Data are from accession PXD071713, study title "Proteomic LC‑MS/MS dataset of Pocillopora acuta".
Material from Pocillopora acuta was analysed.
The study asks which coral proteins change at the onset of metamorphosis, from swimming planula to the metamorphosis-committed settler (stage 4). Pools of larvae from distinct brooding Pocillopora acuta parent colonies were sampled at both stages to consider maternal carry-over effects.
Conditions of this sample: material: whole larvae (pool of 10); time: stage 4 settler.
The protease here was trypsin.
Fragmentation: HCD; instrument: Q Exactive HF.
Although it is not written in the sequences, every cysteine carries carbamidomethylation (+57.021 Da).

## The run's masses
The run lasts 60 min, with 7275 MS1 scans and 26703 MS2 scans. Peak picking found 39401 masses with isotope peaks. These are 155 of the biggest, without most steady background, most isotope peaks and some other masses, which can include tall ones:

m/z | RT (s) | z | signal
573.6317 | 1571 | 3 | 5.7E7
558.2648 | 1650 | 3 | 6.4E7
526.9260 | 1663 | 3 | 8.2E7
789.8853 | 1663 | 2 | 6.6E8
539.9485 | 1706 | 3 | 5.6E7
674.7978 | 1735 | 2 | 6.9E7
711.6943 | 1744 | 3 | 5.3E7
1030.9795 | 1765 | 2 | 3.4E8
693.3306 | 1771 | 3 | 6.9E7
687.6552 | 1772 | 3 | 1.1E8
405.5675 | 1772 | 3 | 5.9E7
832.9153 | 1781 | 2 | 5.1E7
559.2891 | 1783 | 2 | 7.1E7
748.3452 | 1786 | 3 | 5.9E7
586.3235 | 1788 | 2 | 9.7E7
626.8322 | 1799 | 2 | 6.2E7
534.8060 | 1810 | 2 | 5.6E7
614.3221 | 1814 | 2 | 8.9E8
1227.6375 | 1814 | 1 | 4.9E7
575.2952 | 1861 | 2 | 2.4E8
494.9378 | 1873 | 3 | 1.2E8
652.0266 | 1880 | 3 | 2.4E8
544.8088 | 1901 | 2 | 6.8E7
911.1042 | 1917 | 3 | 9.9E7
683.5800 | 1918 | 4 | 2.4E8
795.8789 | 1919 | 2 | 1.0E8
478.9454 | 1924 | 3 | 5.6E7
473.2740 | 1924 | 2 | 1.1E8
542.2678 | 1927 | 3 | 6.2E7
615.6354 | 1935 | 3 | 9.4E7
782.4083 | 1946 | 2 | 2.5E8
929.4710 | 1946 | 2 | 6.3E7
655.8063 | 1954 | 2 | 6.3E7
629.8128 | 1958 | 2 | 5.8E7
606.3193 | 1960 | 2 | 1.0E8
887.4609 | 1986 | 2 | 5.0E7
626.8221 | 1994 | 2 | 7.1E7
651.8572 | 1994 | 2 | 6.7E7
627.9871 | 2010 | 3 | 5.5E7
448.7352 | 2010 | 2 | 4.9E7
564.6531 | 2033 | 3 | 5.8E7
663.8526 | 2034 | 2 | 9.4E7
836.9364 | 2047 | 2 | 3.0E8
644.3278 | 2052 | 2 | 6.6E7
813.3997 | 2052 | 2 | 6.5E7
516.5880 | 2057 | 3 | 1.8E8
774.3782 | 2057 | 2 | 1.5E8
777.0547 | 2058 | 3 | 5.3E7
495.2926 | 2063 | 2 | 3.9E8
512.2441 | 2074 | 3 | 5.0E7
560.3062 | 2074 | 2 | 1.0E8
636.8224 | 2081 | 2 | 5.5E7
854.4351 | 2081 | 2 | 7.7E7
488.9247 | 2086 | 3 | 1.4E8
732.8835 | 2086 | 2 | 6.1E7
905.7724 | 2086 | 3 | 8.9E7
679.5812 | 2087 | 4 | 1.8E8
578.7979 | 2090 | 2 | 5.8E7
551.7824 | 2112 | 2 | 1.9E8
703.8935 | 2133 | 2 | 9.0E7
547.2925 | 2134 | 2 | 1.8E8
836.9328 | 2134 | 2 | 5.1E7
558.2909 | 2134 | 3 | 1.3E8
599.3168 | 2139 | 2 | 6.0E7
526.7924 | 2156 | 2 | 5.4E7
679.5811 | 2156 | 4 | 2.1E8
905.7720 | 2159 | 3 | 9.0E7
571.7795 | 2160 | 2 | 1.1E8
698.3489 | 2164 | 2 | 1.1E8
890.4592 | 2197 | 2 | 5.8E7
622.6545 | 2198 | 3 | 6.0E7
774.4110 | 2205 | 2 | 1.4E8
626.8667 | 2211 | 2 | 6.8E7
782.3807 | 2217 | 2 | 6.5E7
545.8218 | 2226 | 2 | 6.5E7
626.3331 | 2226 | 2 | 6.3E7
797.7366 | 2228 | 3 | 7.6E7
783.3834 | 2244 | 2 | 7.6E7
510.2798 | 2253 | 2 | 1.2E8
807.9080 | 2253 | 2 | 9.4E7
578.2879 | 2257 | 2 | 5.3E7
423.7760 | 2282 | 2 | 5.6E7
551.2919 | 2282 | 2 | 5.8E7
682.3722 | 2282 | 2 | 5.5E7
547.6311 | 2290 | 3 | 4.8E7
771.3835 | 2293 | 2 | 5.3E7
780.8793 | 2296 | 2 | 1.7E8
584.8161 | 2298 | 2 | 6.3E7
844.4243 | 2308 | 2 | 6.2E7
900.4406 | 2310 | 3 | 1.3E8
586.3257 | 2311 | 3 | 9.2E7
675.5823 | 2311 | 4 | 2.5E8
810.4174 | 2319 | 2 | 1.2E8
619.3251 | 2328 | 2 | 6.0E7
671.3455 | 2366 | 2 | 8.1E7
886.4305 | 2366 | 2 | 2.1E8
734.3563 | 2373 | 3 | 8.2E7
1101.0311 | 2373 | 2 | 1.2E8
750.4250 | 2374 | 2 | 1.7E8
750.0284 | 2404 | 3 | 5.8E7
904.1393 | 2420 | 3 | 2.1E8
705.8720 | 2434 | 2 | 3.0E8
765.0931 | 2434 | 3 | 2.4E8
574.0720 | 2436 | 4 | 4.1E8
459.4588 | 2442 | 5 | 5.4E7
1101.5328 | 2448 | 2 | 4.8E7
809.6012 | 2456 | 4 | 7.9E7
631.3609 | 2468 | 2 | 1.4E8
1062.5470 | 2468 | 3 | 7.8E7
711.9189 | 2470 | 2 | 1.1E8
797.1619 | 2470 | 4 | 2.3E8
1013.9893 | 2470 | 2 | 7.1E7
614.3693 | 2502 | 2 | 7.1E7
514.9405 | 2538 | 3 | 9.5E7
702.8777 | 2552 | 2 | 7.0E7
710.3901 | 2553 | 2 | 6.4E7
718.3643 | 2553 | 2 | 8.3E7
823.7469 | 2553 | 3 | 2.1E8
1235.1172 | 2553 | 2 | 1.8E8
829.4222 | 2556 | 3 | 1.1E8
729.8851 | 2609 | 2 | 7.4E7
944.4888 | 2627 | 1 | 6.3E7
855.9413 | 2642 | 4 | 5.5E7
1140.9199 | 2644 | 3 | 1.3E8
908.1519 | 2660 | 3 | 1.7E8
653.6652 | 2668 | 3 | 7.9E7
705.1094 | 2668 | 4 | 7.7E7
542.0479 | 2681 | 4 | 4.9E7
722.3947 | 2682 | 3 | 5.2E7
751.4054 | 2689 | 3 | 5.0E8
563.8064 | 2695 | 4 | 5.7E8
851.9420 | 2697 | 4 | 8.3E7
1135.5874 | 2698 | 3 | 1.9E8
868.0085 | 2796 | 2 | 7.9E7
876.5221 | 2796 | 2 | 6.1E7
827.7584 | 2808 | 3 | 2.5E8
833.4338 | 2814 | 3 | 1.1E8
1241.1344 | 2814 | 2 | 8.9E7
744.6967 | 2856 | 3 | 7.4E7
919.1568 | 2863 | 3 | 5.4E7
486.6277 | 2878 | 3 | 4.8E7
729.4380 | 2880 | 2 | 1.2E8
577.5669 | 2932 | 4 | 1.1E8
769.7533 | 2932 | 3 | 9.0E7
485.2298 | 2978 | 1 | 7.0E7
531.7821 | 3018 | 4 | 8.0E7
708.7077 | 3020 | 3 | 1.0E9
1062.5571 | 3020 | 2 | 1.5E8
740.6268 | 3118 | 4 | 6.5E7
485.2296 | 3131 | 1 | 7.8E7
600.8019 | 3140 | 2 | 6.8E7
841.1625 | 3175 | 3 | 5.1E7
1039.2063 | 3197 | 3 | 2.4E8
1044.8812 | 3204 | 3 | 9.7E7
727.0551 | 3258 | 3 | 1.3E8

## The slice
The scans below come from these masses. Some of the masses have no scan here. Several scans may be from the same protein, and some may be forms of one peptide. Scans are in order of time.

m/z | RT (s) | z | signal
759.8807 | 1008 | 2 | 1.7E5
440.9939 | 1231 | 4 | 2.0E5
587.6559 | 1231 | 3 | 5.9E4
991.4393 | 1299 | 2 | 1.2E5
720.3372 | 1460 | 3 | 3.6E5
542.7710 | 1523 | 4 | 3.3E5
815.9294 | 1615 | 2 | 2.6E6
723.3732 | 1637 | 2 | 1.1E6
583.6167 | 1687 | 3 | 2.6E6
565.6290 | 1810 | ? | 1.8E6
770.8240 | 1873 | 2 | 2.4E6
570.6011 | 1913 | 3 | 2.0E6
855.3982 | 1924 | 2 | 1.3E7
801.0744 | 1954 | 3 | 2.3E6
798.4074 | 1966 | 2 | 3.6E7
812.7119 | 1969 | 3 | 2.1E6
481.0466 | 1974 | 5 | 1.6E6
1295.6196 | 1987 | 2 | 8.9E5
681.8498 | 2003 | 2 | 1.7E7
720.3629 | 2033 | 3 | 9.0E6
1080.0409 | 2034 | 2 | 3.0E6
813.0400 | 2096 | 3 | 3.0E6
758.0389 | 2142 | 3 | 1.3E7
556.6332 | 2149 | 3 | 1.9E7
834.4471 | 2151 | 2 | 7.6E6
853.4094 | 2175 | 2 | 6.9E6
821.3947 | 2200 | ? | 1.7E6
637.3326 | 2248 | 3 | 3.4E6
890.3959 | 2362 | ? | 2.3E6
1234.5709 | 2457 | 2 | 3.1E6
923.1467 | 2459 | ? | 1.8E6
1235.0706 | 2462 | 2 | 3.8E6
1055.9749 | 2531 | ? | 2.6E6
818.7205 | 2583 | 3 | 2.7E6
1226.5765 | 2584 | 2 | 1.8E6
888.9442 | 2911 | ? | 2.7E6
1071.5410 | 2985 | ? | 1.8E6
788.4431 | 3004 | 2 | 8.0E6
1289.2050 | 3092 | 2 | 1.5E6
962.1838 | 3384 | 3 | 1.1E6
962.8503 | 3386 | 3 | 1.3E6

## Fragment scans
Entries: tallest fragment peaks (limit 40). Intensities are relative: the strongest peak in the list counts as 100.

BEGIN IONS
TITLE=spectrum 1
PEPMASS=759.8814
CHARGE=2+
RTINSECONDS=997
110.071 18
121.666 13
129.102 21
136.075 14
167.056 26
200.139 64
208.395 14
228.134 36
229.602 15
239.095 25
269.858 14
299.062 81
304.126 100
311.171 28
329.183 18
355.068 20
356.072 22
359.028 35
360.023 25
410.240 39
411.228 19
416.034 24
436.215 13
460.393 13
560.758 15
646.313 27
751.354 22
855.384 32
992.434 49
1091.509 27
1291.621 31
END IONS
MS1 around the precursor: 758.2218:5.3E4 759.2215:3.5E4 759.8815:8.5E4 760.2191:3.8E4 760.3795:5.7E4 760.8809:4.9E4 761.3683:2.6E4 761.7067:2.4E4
Peptide matches: none found

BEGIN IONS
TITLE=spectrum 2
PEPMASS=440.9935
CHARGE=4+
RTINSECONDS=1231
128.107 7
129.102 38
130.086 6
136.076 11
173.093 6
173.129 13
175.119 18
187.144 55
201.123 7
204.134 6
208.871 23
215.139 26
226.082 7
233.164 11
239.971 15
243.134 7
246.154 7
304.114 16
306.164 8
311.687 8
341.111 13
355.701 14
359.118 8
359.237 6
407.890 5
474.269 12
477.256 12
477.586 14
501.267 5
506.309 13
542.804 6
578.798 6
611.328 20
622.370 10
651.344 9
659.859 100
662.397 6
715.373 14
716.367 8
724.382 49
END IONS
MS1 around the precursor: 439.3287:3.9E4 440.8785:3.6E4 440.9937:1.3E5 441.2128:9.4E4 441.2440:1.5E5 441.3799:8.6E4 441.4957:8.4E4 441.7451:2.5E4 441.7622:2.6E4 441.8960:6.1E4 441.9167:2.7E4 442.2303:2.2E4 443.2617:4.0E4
Peptide matches: {"VTIEPHRHEGVFIAR": 0.99}
Protein: rRNA 2'-O-methyltransferase fibrillarin (pdam_00008022, A0A3M6U4P1, Pocillopora damicornis)
Assigned peaks: 173.129 = a2, 175.119 = y1, 187.144 = internal TI-28, 201.123 = b2, 215.139 = internal TI, 243.134 = internal IE, 246.154 = y2, 359.237 = y3, 407.890 = y10^3, 477.256 = b8-17^2, 506.309 = y4, 542.804 = y9^2, 578.798 = b10^2, 611.328 = y10^2, 651.344 = y11-17^2, 659.859 = y11^2, 662.397 = y6, 715.373 = y12-18^2, 724.382 = y12^2

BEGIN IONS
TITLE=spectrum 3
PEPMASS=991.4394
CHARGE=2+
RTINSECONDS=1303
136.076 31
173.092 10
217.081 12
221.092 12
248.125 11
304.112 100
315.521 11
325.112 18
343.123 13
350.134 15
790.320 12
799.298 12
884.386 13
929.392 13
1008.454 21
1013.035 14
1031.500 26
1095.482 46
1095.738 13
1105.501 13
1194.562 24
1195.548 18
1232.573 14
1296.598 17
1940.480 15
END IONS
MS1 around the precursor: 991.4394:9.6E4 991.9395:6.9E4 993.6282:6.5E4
Peptide matches: {"YGESSYTVSSEM[+15.9949]EQIQK": 0.90}
Protein: Peptidase C1A papain C-terminal domain-containing protein (pdam_00014169, A0A3M6TN42, Pocillopora damicornis)
Assigned peaks: 136.076 = immonium Y, 221.092 = b2, 304.112 = internal ESS, 350.134 = b3, 1008.454 = y8, 1031.500 = y9-64, 1095.482 = y9, 1194.562 = y10

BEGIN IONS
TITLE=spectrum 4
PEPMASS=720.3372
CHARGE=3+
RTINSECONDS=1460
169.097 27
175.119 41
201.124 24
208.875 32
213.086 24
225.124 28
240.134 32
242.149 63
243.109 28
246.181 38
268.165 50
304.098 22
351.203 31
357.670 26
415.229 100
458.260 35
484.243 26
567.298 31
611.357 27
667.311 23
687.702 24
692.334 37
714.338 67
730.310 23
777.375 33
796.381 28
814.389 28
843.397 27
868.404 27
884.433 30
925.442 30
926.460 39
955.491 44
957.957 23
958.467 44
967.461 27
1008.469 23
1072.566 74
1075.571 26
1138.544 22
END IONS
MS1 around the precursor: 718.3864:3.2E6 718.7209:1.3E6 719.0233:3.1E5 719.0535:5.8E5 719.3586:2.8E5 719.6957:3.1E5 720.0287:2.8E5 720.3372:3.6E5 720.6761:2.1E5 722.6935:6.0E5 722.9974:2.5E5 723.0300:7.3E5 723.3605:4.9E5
Peptide matches: {"KAAQNELEAMM[+15.9949]ESKDDFGK isolated at M+1": 0.40, "KAAQNELEAM[+15.9949]MESKDDFGK isolated at M+1": 0.20, "something else": 0.40}
Protein: Myosin motor domain-containing protein (pdam_00005731, A0A3M6UZZ8, Pocillopora damicornis), if the peptide is right
Assigned peaks (first sequence): 351.203 = y3, 692.334 = y6-17, 796.381 = y7, 884.433 = b8, 925.442 = y8, 955.491 = b9, 1008.469 = y9-64

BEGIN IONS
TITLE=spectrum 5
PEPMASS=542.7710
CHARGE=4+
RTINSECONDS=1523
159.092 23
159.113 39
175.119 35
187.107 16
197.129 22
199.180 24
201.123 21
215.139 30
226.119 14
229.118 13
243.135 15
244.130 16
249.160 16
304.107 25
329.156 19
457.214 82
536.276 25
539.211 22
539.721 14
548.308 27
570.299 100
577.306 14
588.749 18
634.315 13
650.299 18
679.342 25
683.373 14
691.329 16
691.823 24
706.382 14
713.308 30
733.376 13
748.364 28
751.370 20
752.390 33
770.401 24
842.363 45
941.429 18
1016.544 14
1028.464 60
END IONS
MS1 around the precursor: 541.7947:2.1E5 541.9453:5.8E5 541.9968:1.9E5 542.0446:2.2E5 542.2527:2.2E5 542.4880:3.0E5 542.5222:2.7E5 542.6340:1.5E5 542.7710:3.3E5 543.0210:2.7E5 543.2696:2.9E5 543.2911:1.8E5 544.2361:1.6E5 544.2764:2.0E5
Peptide matches: {"RGDQLLSVN[+0.9840]GVSVEGENHEK": 0.95}
Protein: Protein lin-7 homolog (PMEA_00001740, A0AAU9WCH5, Pocillopora meandrina)
Assigned peaks: 159.113 = internal SV-28, 187.107 = internal SV, 201.123 = internal LS, 226.119 = internal GVS-18, 229.118 = internal VE, 244.130 = internal GVS, 329.156 = b3, 457.214 = b4, 570.299 = b5, 650.299 = y12^2, 683.373 = b6, 748.364 = b15-17^2, 842.363 = y7, 941.429 = y8, 1028.464 = y9

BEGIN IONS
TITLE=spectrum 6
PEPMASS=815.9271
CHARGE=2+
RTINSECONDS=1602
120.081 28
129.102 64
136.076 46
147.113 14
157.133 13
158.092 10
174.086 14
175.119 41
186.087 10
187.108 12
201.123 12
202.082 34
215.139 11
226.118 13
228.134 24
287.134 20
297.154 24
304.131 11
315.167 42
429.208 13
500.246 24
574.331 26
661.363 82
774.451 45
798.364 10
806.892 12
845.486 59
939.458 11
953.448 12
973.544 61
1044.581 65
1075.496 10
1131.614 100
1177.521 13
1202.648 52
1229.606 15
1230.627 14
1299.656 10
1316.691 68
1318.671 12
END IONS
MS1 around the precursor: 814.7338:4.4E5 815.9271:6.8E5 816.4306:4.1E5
Peptide matches: {"NSLNASAQAISGTGALR": 0.99}
Protein: Aspartate aminotransferase (PMEA_00000730, A0AAU9VME9, Pocillopora meandrina)
Assigned peaks: 158.092 = y1-17, 174.086 = a2, 175.119 = y1, 186.087 = internal NA, 201.123 = internal SL, 202.082 = b2, 228.134 = internal LN, 287.134 = internal SAQ, 297.154 = b3-18, 315.167 = b3, 429.208 = b4, 500.246 = b5, 574.331 = y6, 661.363 = y7, 774.451 = y8, 845.486 = y9, 973.544 = y10, 1044.581 = y11, 1131.614 = y12, 1202.648 = y13, 1299.656 = y14-17, 1316.691 = y14

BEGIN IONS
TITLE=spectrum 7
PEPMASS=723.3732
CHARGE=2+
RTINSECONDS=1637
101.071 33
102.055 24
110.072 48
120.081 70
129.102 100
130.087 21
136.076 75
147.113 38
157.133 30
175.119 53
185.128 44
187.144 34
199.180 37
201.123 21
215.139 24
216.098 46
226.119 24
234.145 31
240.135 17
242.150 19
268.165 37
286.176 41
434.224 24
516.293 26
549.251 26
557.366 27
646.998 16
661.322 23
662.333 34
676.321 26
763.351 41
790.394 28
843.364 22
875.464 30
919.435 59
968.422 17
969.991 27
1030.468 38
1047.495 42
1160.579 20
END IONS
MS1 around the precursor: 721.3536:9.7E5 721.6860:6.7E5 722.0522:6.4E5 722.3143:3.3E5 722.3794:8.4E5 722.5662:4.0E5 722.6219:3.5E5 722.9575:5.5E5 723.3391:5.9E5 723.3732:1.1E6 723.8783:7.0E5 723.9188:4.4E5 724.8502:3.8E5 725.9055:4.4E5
Peptide matches: {"LATLQEQLDAESK": 0.90}
Protein: Myosin motor domain-containing protein (pdam_00005731, A0A3M6UZZ8, Pocillopora damicornis)
Assigned peaks: 101.071 = immonium Q, 102.055 = immonium E, 129.102 = y1-18, 130.087 = y1-17, 147.113 = y1, 157.133 = a2, 185.128 = b2, 234.145 = y2, 268.165 = b3-18, 286.176 = b3, 434.224 = y4, 549.251 = y5, 662.333 = y6, 790.394 = y7, 919.435 = y8, 1030.468 = y9-17, 1047.495 = y9, 1160.579 = y10

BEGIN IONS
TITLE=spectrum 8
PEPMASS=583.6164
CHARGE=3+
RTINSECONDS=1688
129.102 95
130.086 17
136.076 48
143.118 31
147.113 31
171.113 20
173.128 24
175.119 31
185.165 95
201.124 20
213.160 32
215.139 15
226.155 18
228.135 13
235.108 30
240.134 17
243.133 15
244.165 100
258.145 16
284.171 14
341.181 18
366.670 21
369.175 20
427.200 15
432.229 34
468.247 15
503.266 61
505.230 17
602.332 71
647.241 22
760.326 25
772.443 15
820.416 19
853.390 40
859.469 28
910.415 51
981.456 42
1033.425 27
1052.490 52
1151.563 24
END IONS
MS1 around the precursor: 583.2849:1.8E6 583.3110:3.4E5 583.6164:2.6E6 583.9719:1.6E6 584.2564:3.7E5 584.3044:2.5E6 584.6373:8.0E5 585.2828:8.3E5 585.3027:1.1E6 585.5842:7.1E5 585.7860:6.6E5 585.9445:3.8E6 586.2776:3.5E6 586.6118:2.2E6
Peptide matches: {"GKDECGIESGIVAGMPK isolated at M+1": 0.99}
Protein: Peptidase C1A papain C-terminal domain-containing protein (pdam_00014169, A0A3M6TN42, Pocillopora damicornis)
Assigned peaks: 129.102 = y1-18, 130.086 = y1-17, 147.113 = y1, 226.155 = y2-18, 228.135 = internal VAG, 240.134 = internal SGI-18, 244.165 = y2, 258.145 = internal SGI, 432.229 = y4, 503.266 = y5, 602.332 = y6, 647.241 = b6, 760.326 = b7, 772.443 = y8, 859.469 = y9, 1033.425 = b10

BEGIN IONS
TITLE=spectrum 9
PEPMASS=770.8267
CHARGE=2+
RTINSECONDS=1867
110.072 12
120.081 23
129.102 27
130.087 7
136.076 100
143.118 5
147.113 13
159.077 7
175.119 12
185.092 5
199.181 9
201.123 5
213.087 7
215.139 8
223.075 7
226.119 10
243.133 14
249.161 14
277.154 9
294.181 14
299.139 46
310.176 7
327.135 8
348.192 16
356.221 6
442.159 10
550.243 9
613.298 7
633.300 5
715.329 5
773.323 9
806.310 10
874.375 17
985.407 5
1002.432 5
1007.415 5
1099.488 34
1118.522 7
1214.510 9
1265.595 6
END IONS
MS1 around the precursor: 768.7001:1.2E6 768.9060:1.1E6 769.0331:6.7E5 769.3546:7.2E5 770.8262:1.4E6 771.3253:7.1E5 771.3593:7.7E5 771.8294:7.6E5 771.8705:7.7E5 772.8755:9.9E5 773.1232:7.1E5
Peptide matches: {"YYDPQTCGFDFK": 0.99}
Protein: Aspartate aminotransferase (PMEA_00000730, A0AAU9VME9, Pocillopora meandrina)
Assigned peaks: 120.081 = immonium F, 129.102 = y1-18, 130.087 = y1-17, 136.076 = immonium Y, 147.113 = y1, 185.092 = internal DP-28, 213.087 = internal DP, 226.119 = internal PQ, 277.154 = y2-17, 294.181 = y2, 299.139 = a2, 327.135 = b2, 442.159 = b3, 550.243 = y9^2, 613.298 = y5, 773.323 = y6, 874.375 = y7, 985.407 = y8-17, 1002.432 = y8, 1099.488 = y9, 1214.510 = y10

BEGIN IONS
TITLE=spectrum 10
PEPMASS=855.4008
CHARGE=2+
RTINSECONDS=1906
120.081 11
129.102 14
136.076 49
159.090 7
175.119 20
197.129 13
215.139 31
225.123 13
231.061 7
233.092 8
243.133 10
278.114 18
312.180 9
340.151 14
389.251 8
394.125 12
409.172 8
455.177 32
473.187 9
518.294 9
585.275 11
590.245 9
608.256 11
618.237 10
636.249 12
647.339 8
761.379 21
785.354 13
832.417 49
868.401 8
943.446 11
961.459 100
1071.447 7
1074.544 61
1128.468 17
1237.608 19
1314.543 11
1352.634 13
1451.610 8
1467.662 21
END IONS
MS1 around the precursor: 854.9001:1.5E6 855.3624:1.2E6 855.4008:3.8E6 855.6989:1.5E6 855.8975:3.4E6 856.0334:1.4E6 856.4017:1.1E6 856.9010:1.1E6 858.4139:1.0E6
Peptide matches: {"ELDDYIEANEELTR": 0.99}
Protein: Myosin motor domain-containing protein (pdam_00005731, A0A3M6UZZ8, Pocillopora damicornis)
Assigned peaks: 136.076 = immonium Y, 175.119 = y1, 215.139 = a2, 225.123 = b2-18, 231.061 = internal DD, 243.133 = b2, 340.151 = b3-18, 389.251 = y3, 394.125 = internal DDY, 455.177 = b4-18, 473.187 = b4, 518.294 = y4, 608.256 = a5, 618.237 = b5-18, 636.249 = b5, 647.339 = y5, 761.379 = y6, 832.417 = y7, 943.446 = y8-18, 961.459 = y8, 1074.544 = y9, 1237.608 = y10, 1352.634 = y11, 1467.662 = y12
Probably co-isolated: YNFEQFHFHWGGNDAEGSEHR, charge 3, m/z 855.36; its peaks: 278.114 = b2, 312.180 = y2, 585.275 = y5, 785.354 = y7, 1071.447 = y10, 1128.468 = y11, 1314.543 = y12, 1451.610 = y13

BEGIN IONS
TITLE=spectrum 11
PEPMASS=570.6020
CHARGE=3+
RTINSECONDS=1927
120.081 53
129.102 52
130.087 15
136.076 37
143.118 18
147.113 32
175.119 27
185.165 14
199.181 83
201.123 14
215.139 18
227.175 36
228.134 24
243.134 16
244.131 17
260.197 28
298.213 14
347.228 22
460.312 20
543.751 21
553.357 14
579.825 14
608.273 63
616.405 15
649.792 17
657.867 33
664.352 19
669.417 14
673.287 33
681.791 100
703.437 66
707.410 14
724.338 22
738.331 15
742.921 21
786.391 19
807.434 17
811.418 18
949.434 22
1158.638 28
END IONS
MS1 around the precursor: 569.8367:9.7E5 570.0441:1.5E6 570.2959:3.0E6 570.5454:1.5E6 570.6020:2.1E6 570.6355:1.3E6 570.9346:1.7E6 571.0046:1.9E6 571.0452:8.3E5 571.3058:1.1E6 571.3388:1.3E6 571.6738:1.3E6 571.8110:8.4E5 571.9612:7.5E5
Peptide matches: {"ELDDYIEANEELTR": 0.60, "something else": 0.40}
Protein: Myosin motor domain-containing protein (pdam_00005731, A0A3M6UZZ8, Pocillopora damicornis), if the peptide is right
Assigned peaks: 136.076 = immonium Y, 175.119 = y1, 215.139 = a2, 243.134 = b2, 949.434 = b8
Probably co-isolated: TREGNDLYHEM[+15.9949]IVSGVISLK, charge 4, m/z 570.05; its peaks: 147.113 = y1, 260.197 = y2, 347.228 = y3, 460.312 = y4, 616.405 = y6, 673.287 = b6, 703.437 = y7

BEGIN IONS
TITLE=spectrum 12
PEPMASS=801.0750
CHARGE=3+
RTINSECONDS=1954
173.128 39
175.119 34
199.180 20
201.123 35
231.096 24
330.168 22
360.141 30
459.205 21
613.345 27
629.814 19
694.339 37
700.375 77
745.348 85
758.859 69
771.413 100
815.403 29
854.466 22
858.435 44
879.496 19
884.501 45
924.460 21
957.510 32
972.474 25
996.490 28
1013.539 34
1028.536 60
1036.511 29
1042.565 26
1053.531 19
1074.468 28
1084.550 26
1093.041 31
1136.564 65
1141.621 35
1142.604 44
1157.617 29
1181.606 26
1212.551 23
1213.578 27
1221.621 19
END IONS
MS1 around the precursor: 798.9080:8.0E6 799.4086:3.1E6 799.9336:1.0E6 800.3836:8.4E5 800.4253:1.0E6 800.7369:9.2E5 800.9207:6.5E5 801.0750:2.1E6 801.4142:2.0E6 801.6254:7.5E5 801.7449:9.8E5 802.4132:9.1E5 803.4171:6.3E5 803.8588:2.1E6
Peptide matches: {"KSLESERDELAEELASSTHLR isolated at M+1": 0.99}
Protein: Myosin motor domain-containing protein (pdam_00005731, A0A3M6UZZ8, Pocillopora damicornis)
Assigned peaks: 173.128 = internal SL-28, 175.119 = y1, 201.123 = internal SL, 330.168 = internal SLE, 613.345 = y5, 629.814 = b11^2, 694.339 = b12^2, 700.375 = y6, 758.859 = b13^2, 771.413 = y7, 815.403 = b14^2, 884.501 = y8, 1013.539 = y9, 1093.041 = y19^2, 1136.564 = y20^2

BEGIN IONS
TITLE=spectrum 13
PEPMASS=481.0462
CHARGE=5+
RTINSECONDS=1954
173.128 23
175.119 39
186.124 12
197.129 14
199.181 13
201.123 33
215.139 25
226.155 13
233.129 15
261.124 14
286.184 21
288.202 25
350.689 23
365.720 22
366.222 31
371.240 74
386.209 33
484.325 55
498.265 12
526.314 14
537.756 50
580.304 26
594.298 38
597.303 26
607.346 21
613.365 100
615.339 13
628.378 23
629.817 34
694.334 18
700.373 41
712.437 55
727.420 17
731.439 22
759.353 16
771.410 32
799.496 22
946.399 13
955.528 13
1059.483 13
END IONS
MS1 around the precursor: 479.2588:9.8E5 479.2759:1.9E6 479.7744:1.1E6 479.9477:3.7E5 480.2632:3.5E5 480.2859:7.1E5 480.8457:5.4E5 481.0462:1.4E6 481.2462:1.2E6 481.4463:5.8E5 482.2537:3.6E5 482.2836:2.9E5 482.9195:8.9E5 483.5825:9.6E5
Peptide matches: {"KSLESERDELAEELASSTHLR isolated at M+1": 0.90}
Protein: Myosin motor domain-containing protein (pdam_00005731, A0A3M6UZZ8, Pocillopora damicornis)
Assigned peaks: 175.119 = y1, 288.202 = y2, 350.689 = y6^2, 386.209 = y7^2, 498.265 = y9-18^2, 526.314 = y4, 537.756 = b9^2, 594.298 = b10^2, 629.817 = b11^2, 694.334 = b12^2, 700.373 = y6, 771.410 = y7

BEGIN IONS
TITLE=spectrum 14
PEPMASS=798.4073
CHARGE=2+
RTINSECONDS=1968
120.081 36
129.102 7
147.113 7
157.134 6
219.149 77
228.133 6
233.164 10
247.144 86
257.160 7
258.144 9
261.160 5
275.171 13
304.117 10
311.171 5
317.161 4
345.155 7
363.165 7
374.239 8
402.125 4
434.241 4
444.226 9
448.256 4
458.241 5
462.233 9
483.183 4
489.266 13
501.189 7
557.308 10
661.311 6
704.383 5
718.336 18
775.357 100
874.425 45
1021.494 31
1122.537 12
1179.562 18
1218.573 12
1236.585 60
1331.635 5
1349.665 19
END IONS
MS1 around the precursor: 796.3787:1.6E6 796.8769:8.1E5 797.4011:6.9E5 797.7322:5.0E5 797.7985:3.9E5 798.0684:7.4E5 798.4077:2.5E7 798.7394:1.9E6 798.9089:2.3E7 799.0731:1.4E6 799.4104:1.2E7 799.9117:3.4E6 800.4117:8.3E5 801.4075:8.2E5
Peptide matches: {"FVLGNTTETPLTM[+15.9949]R": 0.55, "something else": 0.45}
Protein: HYDIN/VesB/CFA65-like Ig-like domain-containing protein (pdam_00009674, A0A3M6UAA5, Pocillopora damicornis), if the peptide is right
Assigned peaks: 120.081 = immonium F, 219.149 = a2, 247.144 = b2, 1179.562 = y10, 1218.573 = y11-18, 1236.585 = y11, 1349.665 = y12

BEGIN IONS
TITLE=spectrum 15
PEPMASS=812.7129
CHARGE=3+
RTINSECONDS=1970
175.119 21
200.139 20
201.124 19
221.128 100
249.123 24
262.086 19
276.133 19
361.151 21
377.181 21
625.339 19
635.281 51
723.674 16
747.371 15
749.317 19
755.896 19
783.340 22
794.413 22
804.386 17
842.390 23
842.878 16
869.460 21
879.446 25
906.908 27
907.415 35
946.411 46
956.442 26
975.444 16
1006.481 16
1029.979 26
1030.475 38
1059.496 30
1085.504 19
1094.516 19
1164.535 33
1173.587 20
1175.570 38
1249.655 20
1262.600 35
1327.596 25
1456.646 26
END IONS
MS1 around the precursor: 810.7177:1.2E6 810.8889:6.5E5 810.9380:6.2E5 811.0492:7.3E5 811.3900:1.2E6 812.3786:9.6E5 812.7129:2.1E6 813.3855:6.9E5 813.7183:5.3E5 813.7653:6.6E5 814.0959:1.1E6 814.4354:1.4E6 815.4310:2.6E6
Peptide matches: {"TFQFVEDIEYGTEKNPGSSCK": 0.90}
Protein: Fibrinogen C-terminal domain-containing protein (pdam_00025229, A0A3M6U099, Pocillopora damicornis)
Assigned peaks: 221.128 = a2, 249.123 = b2, 276.133 = internal FQ, 377.181 = b3, 635.281 = y6, 749.317 = y7, 842.878 = y15^2, 907.415 = y16^2, 1006.481 = y9, 1030.475 = y18^2, 1085.504 = y19-18^2, 1094.516 = y19^2, 1164.535 = y11, 1327.596 = y12, 1456.646 = y13

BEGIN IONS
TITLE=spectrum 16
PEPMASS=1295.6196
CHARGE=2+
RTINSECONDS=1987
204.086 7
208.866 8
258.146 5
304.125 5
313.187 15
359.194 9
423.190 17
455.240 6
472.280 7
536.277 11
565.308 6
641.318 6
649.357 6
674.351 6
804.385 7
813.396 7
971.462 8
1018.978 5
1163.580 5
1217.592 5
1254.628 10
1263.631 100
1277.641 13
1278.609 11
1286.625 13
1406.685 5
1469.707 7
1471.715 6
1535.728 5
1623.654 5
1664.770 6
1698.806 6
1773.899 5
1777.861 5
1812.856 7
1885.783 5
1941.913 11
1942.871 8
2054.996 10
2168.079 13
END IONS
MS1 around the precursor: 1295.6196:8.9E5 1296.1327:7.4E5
Peptide matches: {"IAQLEEELEEERTQNELLM[+15.9949]EK": 0.90}
Protein: Myosin motor domain-containing protein (pdam_00005731, A0A3M6UZZ8, Pocillopora damicornis)
Assigned peaks: 258.146 = y2-18, 313.187 = b3, 359.194 = y3-64, 423.190 = y3, 536.277 = y4, 649.357 = y5, 813.396 = b7, 971.462 = b16^2, 1018.978 = b17-18^2, 1263.631 = precursor-64^2, 1277.641 = y10, 1286.625 = precursor-18^2, 1406.685 = y11, 1469.707 = b12, 1535.728 = y12, 1664.770 = y13, 1698.806 = b14, 1777.861 = y14, 1812.856 = b15, 1941.913 = b16, 2054.996 = b17, 2168.079 = b18

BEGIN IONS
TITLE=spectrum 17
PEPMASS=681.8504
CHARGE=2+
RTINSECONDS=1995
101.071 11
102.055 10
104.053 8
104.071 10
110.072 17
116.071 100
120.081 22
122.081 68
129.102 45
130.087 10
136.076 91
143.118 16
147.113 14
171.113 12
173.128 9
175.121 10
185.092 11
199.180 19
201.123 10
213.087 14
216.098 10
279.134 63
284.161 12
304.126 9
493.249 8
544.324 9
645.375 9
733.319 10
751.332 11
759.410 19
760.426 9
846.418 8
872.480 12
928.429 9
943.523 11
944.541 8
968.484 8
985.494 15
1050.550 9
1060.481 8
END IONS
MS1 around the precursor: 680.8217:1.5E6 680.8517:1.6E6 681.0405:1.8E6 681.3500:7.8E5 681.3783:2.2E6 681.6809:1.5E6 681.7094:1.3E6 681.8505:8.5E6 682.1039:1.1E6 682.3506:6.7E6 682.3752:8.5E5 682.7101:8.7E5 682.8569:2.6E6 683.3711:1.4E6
Peptide matches: no peptide assigned

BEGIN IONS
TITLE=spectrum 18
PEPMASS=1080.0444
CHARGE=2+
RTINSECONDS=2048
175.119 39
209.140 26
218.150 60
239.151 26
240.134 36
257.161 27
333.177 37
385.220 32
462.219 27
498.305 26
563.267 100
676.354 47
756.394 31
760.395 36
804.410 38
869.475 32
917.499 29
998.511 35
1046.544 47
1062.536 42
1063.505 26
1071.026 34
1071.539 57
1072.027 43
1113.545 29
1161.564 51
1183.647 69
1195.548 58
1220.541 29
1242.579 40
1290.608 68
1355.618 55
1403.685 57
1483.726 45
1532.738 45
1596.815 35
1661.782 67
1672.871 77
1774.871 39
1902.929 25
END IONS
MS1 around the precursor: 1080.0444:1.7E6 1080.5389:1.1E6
Peptide matches: {"KQQIEELEDELQITEDAK": 0.99}
Protein: Myosin motor domain-containing protein (pdam_00005731, A0A3M6UZZ8, Pocillopora damicornis)
Assigned peaks: 218.150 = y2, 239.151 = b2-18, 240.134 = b2-17, 257.161 = b2, 333.177 = y3, 385.220 = b3, 462.219 = y4, 498.305 = b4, 563.267 = y5, 676.354 = y6, 756.394 = b6, 804.410 = y7, 869.475 = b7, 917.499 = y8, 998.511 = b8, 1046.544 = y9, 1071.026 = precursor-18^2, 1071.539 = precursor-17^2, 1113.545 = b9, 1161.564 = y10, 1242.579 = b10, 1290.608 = y11, 1403.685 = y12, 1483.726 = b12, 1532.738 = y13, 1596.815 = b13, 1661.782 = y14, 1774.871 = y15, 1902.929 = y16

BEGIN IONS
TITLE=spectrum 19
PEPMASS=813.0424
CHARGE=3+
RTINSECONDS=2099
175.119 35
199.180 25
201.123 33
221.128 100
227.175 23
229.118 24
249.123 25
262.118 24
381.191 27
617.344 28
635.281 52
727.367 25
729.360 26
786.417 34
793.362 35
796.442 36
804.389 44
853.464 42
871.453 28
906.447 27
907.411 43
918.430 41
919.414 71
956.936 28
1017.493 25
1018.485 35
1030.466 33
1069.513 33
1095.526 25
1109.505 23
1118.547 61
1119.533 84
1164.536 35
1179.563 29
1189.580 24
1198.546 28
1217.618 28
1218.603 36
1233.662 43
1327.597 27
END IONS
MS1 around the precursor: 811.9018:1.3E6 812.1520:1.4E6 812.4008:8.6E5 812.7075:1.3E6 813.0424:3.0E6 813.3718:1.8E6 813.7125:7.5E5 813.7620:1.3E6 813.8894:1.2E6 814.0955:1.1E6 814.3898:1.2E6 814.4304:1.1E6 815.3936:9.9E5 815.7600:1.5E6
Peptide matches: {"TFQFVEDIEYGTEKNPGSSCK isolated at M+1": 0.90}
Protein: Fibrinogen C-terminal domain-containing protein (pdam_00025229, A0A3M6U099, Pocillopora damicornis)
Assigned peaks: 221.128 = a2, 249.123 = b2, 635.281 = y6, 907.411 = y16^2, 956.936 = y17^2, 1030.466 = y18^2, 1109.505 = b9, 1164.536 = y11, 1327.597 = y12

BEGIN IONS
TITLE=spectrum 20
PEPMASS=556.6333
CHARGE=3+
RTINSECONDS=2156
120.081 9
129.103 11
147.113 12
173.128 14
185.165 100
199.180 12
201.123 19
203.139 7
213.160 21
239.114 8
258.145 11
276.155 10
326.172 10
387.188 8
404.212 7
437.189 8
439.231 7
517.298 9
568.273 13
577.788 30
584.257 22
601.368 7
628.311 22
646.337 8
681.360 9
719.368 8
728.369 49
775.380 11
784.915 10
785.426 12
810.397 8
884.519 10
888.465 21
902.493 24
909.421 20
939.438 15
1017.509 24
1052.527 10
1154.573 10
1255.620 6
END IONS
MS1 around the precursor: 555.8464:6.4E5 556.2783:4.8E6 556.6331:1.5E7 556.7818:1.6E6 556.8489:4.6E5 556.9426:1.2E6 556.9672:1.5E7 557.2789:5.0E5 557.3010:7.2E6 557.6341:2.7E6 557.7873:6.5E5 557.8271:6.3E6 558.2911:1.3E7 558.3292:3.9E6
Peptide matches: {"VISLTHELEELQEK": 0.99}
Protein: Myosin motor domain-containing protein (pdam_00005731, A0A3M6UZZ8, Pocillopora damicornis)
Assigned peaks: 129.103 = y1-18, 147.113 = y1, 173.128 = internal IS-28, 185.165 = a2, 201.123 = internal IS, 213.160 = b2, 239.114 = internal TH, 258.145 = y2-18, 276.155 = y2, 387.188 = y3-17, 404.212 = y3, 439.231 = internal SLTH, 517.298 = y4, 577.788 = y9^2, 628.311 = y10^2, 646.337 = y5, 719.368 = y12-18^2, 728.369 = y12^2, 775.380 = y6, 784.915 = y13^2, 888.465 = y7, 1017.509 = y8, 1154.573 = y9, 1255.620 = y10

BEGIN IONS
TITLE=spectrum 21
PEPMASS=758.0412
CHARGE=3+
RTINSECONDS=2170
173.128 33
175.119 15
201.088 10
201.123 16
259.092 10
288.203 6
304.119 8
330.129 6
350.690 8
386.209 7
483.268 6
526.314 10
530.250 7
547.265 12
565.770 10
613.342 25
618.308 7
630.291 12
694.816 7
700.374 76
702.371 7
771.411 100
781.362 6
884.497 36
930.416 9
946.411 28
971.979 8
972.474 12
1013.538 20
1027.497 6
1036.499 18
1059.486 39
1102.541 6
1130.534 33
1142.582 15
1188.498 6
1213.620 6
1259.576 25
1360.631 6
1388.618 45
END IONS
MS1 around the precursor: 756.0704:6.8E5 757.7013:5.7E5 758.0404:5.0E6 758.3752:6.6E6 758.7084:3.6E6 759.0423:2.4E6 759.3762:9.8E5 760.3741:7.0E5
Peptide matches: {"SLESERDELAEELASSTHLR": 0.99}
Protein: Myosin motor domain-containing protein (pdam_00005731, A0A3M6UZZ8, Pocillopora damicornis)
Assigned peaks: 173.128 = a2, 175.119 = y1, 201.088 = internal AE, 201.123 = b2, 259.092 = internal EE, 288.203 = y2, 330.129 = internal AEE, 350.690 = y6^2, 386.209 = y7^2, 526.314 = y4, 530.250 = b9^2, 565.770 = b10^2, 613.342 = y5, 630.291 = b11^2, 694.816 = b12^2, 700.374 = y6, 771.411 = y7, 884.497 = y8, 946.411 = b8, 971.979 = y17^2, 972.474 = y17^2 13C, 1013.538 = y9, 1027.497 = y18-18^2, 1036.499 = y18^2, 1059.486 = b9, 1102.541 = a10, 1130.534 = b10, 1142.582 = y10, 1213.620 = y11, 1259.576 = b11, 1360.631 = a12, 1388.618 = b12

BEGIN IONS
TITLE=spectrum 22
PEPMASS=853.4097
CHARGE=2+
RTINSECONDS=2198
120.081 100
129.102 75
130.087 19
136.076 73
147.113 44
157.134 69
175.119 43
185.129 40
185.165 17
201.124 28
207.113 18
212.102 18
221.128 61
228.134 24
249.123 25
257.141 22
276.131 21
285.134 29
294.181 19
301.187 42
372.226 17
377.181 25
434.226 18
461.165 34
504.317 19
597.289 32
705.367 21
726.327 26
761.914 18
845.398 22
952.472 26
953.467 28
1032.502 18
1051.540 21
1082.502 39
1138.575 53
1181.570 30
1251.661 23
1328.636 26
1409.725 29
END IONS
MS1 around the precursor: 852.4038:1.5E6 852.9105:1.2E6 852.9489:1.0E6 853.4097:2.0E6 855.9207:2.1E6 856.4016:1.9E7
Against scan 15, this peptide measures about 730.31 Da lighter. The peaks in common include that scan's b2 and b3. Shifted by that mass: scan 15's y11 to 434.226 (y4 here), y12 to 597.289 (y5 here), y13 to 726.327 (y6 here).
Peptide matches: {"TFQFVEDIEYGTEK": 0.90}
Protein: Fibrinogen C-terminal domain-containing protein (pdam_00025229, A0A3M6U099, Pocillopora damicornis)
Assigned peaks: 120.081 = immonium F, 129.102 = y1-18, 130.087 = y1-17, 136.076 = immonium Y, 147.113 = y1, 221.128 = a2, 249.123 = b2, 377.181 = b3, 434.226 = y4, 597.289 = y5, 726.327 = y6

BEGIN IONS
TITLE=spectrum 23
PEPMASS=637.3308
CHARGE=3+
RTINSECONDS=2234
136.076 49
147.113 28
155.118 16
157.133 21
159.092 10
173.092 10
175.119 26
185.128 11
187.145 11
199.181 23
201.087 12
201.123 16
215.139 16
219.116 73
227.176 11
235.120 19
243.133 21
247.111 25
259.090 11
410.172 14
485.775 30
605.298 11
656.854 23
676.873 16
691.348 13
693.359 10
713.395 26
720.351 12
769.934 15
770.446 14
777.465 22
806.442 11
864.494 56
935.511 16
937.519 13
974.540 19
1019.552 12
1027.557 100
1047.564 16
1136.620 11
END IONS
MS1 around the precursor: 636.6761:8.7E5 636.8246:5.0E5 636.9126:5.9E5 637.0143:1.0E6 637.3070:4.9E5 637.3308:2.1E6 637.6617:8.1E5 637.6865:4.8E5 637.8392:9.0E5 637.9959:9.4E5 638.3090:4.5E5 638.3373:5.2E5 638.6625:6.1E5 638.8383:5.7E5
Peptide matches: {"ALTNAIEEMGFETSLKR": 0.70, "something else": 0.30}
Protein: P-type Cu(+) transporter (pdam_00001681, A0A3M6UPR8, Pocillopora damicornis), if the peptide is right
Assigned peaks: 157.133 = a2, 175.119 = y1, 185.128 = b2, 713.395 = b7, 720.351 = y12^2, 937.519 = y8

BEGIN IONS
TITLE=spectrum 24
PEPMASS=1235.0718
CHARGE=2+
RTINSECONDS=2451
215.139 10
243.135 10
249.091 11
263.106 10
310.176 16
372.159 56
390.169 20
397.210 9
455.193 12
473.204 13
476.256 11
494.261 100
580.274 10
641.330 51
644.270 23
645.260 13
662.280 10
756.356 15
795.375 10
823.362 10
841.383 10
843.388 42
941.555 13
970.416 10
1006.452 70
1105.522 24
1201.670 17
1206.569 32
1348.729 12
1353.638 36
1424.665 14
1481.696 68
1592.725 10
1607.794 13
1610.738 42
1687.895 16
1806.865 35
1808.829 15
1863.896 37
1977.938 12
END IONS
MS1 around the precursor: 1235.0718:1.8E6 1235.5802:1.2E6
Peptide matches: {"EIM[+15.9949]TNGPVEGAFTVYSDFPSYK isolated at M+1": 0.99}
Protein: Peptidase C1A papain C-terminal domain-containing protein (pdam_00014169, A0A3M6TN42, Pocillopora damicornis)
Assigned peaks: 215.139 = a2, 243.135 = b2, 249.091 = internal M[+15.9949]T, 310.176 = y2, 372.159 = b3-18, 390.169 = b3, 397.210 = y3, 473.204 = b4-18, 476.256 = y4-18, 494.261 = y4, 641.330 = y5, 644.270 = b6-18, 645.260 = b6-17, 662.280 = b6, 756.356 = y6, 841.383 = b8-17, 843.388 = y7, 970.416 = b9-17, 1006.452 = y8, 1105.522 = y9, 1206.569 = y10, 1353.638 = y11, 1424.665 = y12, 1481.696 = y13, 1592.725 = y14-18, 1610.738 = y14, 1806.865 = y16, 1863.896 = y17, 1977.938 = y18

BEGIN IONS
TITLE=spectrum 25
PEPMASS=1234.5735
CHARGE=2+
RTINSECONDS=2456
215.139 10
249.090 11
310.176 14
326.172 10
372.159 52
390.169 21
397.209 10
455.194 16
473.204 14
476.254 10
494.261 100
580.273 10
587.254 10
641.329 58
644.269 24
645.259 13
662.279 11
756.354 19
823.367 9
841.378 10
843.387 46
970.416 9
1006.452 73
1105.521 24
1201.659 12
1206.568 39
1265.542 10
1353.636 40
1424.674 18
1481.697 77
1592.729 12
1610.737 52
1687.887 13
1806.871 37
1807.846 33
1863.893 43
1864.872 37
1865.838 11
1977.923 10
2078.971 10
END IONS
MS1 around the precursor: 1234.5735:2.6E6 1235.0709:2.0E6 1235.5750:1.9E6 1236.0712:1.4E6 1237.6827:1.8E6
Peptide matches: {"EIM[+15.9949]TNGPVEGAFTVYSDFPSYK": 0.99}
Protein: Peptidase C1A papain C-terminal domain-containing protein (pdam_00014169, A0A3M6TN42, Pocillopora damicornis)
Assigned peaks: 215.139 = a2, 249.090 = internal M[+15.9949]T, 310.176 = y2, 326.172 = b3-64, 372.159 = b3-18, 390.169 = b3, 397.209 = y3, 473.204 = b4-18, 476.254 = y4-18, 494.261 = y4, 587.254 = b5-18, 641.329 = y5, 644.269 = b6-18, 645.259 = b6-17, 662.279 = b6, 756.354 = y6, 841.378 = b8-17, 843.387 = y7, 970.416 = b9-17, 1006.452 = y8, 1105.521 = y9, 1206.568 = y10, 1353.636 = y11, 1424.674 = y12, 1481.697 = y13, 1592.729 = y14-18, 1610.737 = y14, 1806.871 = y16, 1863.893 = y17, 1977.923 = y18, 2078.971 = y19

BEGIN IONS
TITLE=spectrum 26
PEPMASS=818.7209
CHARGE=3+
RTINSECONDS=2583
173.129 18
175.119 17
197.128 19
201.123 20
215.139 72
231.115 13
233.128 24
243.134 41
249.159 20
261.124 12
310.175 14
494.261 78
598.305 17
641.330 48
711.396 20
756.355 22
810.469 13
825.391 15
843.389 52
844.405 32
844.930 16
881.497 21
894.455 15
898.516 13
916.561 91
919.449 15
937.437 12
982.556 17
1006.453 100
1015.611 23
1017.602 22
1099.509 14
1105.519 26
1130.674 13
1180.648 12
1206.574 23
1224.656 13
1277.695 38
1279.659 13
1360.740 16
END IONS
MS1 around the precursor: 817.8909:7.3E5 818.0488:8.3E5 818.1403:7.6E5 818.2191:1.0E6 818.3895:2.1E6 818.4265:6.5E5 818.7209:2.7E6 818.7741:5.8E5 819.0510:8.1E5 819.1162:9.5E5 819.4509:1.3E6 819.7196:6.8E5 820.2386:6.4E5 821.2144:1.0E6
Peptide matches: {"EIMTNGPVEGAFTVYSDFPSYK isolated at M+2": 0.85, "something else": 0.15}
Protein: Peptidase C1A papain C-terminal domain-containing protein (pdam_00014169, A0A3M6TN42, Pocillopora damicornis)
Assigned peaks: 173.129 = internal TV-28, 197.128 = internal PV, 201.123 = internal TV, 215.139 = a2, 243.134 = b2, 310.175 = y2, 494.261 = y4, 641.330 = y5, 756.355 = y6, 843.389 = y7, 1006.453 = y8, 1099.509 = b11, 1105.519 = y9, 1206.574 = y10

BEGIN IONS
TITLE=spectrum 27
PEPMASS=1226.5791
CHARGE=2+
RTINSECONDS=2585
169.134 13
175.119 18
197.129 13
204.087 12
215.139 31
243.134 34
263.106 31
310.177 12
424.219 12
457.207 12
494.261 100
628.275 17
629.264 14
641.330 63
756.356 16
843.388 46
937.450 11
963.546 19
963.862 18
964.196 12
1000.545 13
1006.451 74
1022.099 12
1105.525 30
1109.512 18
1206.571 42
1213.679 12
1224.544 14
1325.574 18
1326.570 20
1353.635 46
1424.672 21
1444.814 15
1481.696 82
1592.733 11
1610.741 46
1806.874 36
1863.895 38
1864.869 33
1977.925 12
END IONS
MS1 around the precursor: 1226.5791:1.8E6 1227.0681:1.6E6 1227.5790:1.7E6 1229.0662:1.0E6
Compared with scan 25, the neutral mass is about 15.99 Da lighter. The peaks in common include scan 25's y10, y11, y12, y13, y14, y16, y17 and y18.
Peptide matches: {"EIMTNGPVEGAFTVYSDFPSYK": 0.90}
Protein: Peptidase C1A papain C-terminal domain-containing protein (pdam_00014169, A0A3M6TN42, Pocillopora damicornis)
Assigned peaks: 169.134 = internal PV-28, 197.129 = internal PV, 215.139 = a2, 243.134 = b2, 310.177 = y2, 457.207 = b4-18, 494.261 = y4, 628.275 = b6-18, 629.264 = b6-17, 641.330 = y5, 756.356 = y6, 843.388 = y7, 1006.451 = y8, 1105.525 = y9, 1206.571 = y10, 1353.635 = y11, 1424.672 = y12, 1481.696 = y13, 1592.733 = b15-17, 1610.741 = y14, 1806.874 = y16, 1863.895 = y17, 1977.925 = y18

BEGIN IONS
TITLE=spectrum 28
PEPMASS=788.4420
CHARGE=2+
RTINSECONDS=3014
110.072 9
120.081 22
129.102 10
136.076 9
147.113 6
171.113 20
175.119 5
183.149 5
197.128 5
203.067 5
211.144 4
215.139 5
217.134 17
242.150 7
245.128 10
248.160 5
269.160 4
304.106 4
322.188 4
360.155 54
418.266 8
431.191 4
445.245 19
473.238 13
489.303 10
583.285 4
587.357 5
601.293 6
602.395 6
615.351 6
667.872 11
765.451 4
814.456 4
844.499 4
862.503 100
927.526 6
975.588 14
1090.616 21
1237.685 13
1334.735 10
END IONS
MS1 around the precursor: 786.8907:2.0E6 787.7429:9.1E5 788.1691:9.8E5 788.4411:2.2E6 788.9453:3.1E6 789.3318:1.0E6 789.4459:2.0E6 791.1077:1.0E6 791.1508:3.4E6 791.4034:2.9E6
Peptide matches: {"IGAPFDIPYLAGLTK": 0.99}
Protein: Uncharacterized protein (pdam_00013865, A0A3M6UL44, Pocillopora damicornis)
Assigned peaks: 120.081 = immonium F, 129.102 = y1-18, 136.076 = immonium Y, 147.113 = y1, 171.113 = b2, 183.149 = internal IP-28, 197.128 = internal LT-18, 211.144 = internal IP, 215.139 = internal LT, 217.134 = internal PF-28, 242.150 = b3, 245.128 = internal PF, 248.160 = y2, 360.155 = internal PFD, 418.266 = y4, 431.191 = internal APFD, 445.245 = internal PYLA, 473.238 = internal PFDI, 489.303 = y5, 583.285 = b6-18, 601.293 = b6, 615.351 = internal PYLAGL, 667.872 = y12^2, 765.451 = y7, 844.499 = y8-18, 862.503 = y8, 975.588 = y9, 1090.616 = y10, 1237.685 = y11, 1334.735 = y12

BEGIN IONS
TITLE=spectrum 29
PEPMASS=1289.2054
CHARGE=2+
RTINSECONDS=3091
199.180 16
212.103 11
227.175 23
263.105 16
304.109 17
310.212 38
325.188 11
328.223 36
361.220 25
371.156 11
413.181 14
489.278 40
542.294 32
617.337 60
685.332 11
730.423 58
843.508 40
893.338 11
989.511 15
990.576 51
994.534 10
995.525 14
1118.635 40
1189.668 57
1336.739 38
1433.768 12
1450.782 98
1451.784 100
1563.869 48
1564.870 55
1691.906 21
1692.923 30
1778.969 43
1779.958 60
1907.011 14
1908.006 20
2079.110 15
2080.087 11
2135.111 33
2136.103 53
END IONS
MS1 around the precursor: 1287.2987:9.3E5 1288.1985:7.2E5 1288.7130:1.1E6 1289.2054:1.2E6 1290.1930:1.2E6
Peptide matches: none found

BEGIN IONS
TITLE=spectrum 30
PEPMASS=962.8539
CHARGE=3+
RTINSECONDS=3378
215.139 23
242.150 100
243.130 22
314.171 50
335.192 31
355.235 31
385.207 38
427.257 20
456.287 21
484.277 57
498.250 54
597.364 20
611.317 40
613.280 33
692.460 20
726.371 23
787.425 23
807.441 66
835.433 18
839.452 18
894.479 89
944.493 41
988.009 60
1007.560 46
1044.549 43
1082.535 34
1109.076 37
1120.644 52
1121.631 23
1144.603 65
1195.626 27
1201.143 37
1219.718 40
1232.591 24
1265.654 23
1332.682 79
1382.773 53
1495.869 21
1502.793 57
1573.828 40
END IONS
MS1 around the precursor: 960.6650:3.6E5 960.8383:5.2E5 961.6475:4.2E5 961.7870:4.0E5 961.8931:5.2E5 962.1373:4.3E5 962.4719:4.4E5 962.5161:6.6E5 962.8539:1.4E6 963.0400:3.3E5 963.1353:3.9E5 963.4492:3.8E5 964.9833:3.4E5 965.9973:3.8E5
Peptide matches: {"AVALEIAELSSNLAGIHLDQLLDYSTK isolated at M+2": 0.99}
Protein: EGF-like domain-containing protein (pdam_00010554, A0A3M6V5F3, Pocillopora damicornis)
Assigned peaks: 242.150 = b3, 314.171 = internal ALE, 335.192 = y3, 355.235 = b4, 427.257 = internal ALEI, 484.277 = b5, 498.250 = y4, 597.364 = b6, 613.280 = y5, 726.371 = y6, 787.425 = y14^2, 835.433 = y15-17^2, 839.452 = y7, 944.493 = y17^2, 988.009 = y18^2, 1044.549 = y19^2, 1082.535 = y9, 1109.076 = y20^2, 1144.603 = y21^2, 1195.626 = y10, 1201.143 = y22^2, 1265.654 = y23^2, 1332.682 = y11, 1382.773 = b14, 1502.793 = y13, 1573.828 = y14

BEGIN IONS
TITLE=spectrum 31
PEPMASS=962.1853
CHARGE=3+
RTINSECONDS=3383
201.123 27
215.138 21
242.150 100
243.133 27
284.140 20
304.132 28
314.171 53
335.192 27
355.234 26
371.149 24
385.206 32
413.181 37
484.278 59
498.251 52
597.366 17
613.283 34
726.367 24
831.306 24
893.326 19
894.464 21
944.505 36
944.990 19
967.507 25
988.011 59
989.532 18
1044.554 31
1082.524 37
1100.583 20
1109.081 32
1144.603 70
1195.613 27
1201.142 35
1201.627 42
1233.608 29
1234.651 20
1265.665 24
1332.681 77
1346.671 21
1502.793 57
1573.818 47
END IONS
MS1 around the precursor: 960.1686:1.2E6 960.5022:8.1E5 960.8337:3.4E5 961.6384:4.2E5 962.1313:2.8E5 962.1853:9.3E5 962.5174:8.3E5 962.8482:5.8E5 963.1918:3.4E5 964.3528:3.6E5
Peptide matches: {"AVALEIAELSSNLAGIHLDQLLDYSTK": 0.99}
Protein: EGF-like domain-containing protein (pdam_00010554, A0A3M6V5F3, Pocillopora damicornis)
Assigned peaks: 201.123 = internal LS, 215.138 = internal LE-28, 242.150 = b3, 243.133 = internal LE, 314.171 = internal ALE, 335.192 = y3, 355.234 = b4, 484.278 = b5, 498.251 = y4, 597.366 = b6, 613.283 = y5, 726.367 = y6, 944.505 = y17^2, 967.507 = y8, 988.011 = y18^2, 1044.554 = y19^2, 1082.524 = y9, 1109.081 = y20^2, 1144.603 = y21^2, 1195.613 = y10, 1201.142 = y22^2, 1265.665 = y23^2, 1332.681 = y11, 1502.793 = y13, 1573.818 = y14

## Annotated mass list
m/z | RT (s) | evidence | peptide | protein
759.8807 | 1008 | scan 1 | unknown | -
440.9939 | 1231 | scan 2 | VTIEPHRHEGVFIAR | rRNA 2'-O-methyltransferase fibrillarin (A0A3M6U4P1)
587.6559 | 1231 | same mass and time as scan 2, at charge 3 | VTIEPHRHEGVFIAR | rRNA 2'-O-methyltransferase fibrillarin (A0A3M6U4P1)
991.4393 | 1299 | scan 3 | YGESSYTVSSEM[+15.9949]EQIQK | Peptidase C1A papain C-terminal domain-containing protein (A0A3M6TN42)
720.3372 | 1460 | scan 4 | KAAQNELEAMM[+15.9949]ESKDDFGK isolated at M+1 (only a guess) | Myosin motor domain-containing protein (A0A3M6UZZ8), if the peptide is right
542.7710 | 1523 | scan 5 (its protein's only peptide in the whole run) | RGDQLLSVN[+0.9840]GVSVEGENHEK | Protein lin-7 homolog (A0AAU9WCH5) (rests on one peptide)
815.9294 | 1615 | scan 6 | NSLNASAQAISGTGALR | Aspartate aminotransferase (A0AAU9VME9)
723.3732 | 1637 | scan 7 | LATLQEQLDAESK | Myosin motor domain-containing protein (A0A3M6UZZ8)
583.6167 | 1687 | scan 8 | GKDECGIESGIVAGMPK isolated at M+1 | Peptidase C1A papain C-terminal domain-containing protein (A0A3M6TN42)
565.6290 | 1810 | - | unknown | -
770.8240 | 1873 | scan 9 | YYDPQTCGFDFK | Aspartate aminotransferase (A0AAU9VME9)
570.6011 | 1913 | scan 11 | ELDDYIEANEELTR (uncertain) | Myosin motor domain-containing protein (A0A3M6UZZ8), if the peptide is right
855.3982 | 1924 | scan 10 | ELDDYIEANEELTR | Myosin motor domain-containing protein (A0A3M6UZZ8)
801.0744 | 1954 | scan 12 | KSLESERDELAEELASSTHLR isolated at M+1 | Myosin motor domain-containing protein (A0A3M6UZZ8)
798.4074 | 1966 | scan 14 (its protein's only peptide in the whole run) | FVLGNTTETPLTM[+15.9949]R (uncertain) | HYDIN/VesB/CFA65-like Ig-like domain-containing protein (A0A3M6UAA5), if the peptide is right (rests on one peptide)
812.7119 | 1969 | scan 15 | TFQFVEDIEYGTEKNPGSSCK | Fibrinogen C-terminal domain-containing protein (A0A3M6U099)
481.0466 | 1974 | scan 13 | KSLESERDELAEELASSTHLR isolated at M+1 | Myosin motor domain-containing protein (A0A3M6UZZ8)
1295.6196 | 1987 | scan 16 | IAQLEEELEEERTQNELLM[+15.9949]EK | Myosin motor domain-containing protein (A0A3M6UZZ8)
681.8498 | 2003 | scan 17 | unknown | -
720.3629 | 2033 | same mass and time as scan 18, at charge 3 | KQQIEELEDELQITEDAK | Myosin motor domain-containing protein (A0A3M6UZZ8)
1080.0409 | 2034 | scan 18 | KQQIEELEDELQITEDAK | Myosin motor domain-containing protein (A0A3M6UZZ8)
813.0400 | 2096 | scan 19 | TFQFVEDIEYGTEKNPGSSCK isolated at M+1 | Fibrinogen C-terminal domain-containing protein (A0A3M6U099)
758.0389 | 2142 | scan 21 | SLESERDELAEELASSTHLR | Myosin motor domain-containing protein (A0A3M6UZZ8)
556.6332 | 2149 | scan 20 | VISLTHELEELQEK | Myosin motor domain-containing protein (A0A3M6UZZ8)
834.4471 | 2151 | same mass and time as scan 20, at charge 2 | VISLTHELEELQEK | Myosin motor domain-containing protein (A0A3M6UZZ8)
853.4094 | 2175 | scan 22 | TFQFVEDIEYGTEK | Fibrinogen C-terminal domain-containing protein (A0A3M6U099)
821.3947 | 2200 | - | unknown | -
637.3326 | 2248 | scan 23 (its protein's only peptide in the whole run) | ALTNAIEEMGFETSLKR (uncertain) | P-type Cu(+) transporter (A0A3M6UPR8), if the peptide is right (rests on one peptide)
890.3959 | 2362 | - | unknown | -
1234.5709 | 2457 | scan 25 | EIM[+15.9949]TNGPVEGAFTVYSDFPSYK | Peptidase C1A papain C-terminal domain-containing protein (A0A3M6TN42)
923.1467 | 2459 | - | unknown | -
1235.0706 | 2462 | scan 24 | EIM[+15.9949]TNGPVEGAFTVYSDFPSYK isolated at M+1 | Peptidase C1A papain C-terminal domain-containing protein (A0A3M6TN42)
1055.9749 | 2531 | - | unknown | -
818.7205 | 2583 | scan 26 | EIMTNGPVEGAFTVYSDFPSYK isolated at M+2 | Peptidase C1A papain C-terminal domain-containing protein (A0A3M6TN42)
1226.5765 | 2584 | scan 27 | EIMTNGPVEGAFTVYSDFPSYK | Peptidase C1A papain C-terminal domain-containing protein (A0A3M6TN42)
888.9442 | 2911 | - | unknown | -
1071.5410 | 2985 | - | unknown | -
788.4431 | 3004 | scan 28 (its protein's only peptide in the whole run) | IGAPFDIPYLAGLTK | Uncharacterized protein (A0A3M6UL44) (rests on one peptide)
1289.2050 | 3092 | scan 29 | unknown | -
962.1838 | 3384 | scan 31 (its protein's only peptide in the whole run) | AVALEIAELSSNLAGIHLDQLLDYSTK | EGF-like domain-containing protein (A0A3M6V5F3) (rests on one peptide)
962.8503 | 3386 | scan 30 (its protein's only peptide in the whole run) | AVALEIAELSSNLAGIHLDQLLDYSTK isolated at M+2 | EGF-like domain-containing protein (A0A3M6V5F3) (rests on one peptide)

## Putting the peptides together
- Scans 3, 8, 24, 25, 26 and 27: 3 peptides of Peptidase C1A papain C-terminal domain-containing protein (pdam_00014169, A0A3M6TN42, Pocillopora damicornis). These scans cover residues 204-242 and 251-267 of its 278 residues.
- Scans 6 and 9: 2 peptides of Aspartate aminotransferase (PMEA_00000730, A0AAU9VME9, Pocillopora meandrina). These scans cover residues 120-136 and 178-189 of its 427 residues.
- Scans 7, 10, 12, 13, 16, 18, 20 and 21: 7 peptides of Myosin motor domain-containing protein (pdam_00005731, A0A3M6UZZ8, Pocillopora damicornis). These scans cover residues 1489-1502, 1549-1566, 1708-1728, 1742-1762, 1827-1839 and 1910-1923 of its 1976 residues. Scans 4 and 11 may belong here too.
- Scans 15, 19 and 22: 2 peptides of Fibrinogen C-terminal domain-containing protein (pdam_00025229, A0A3M6U099, Pocillopora damicornis). These scans cover residues 72-92 of its 316 residues.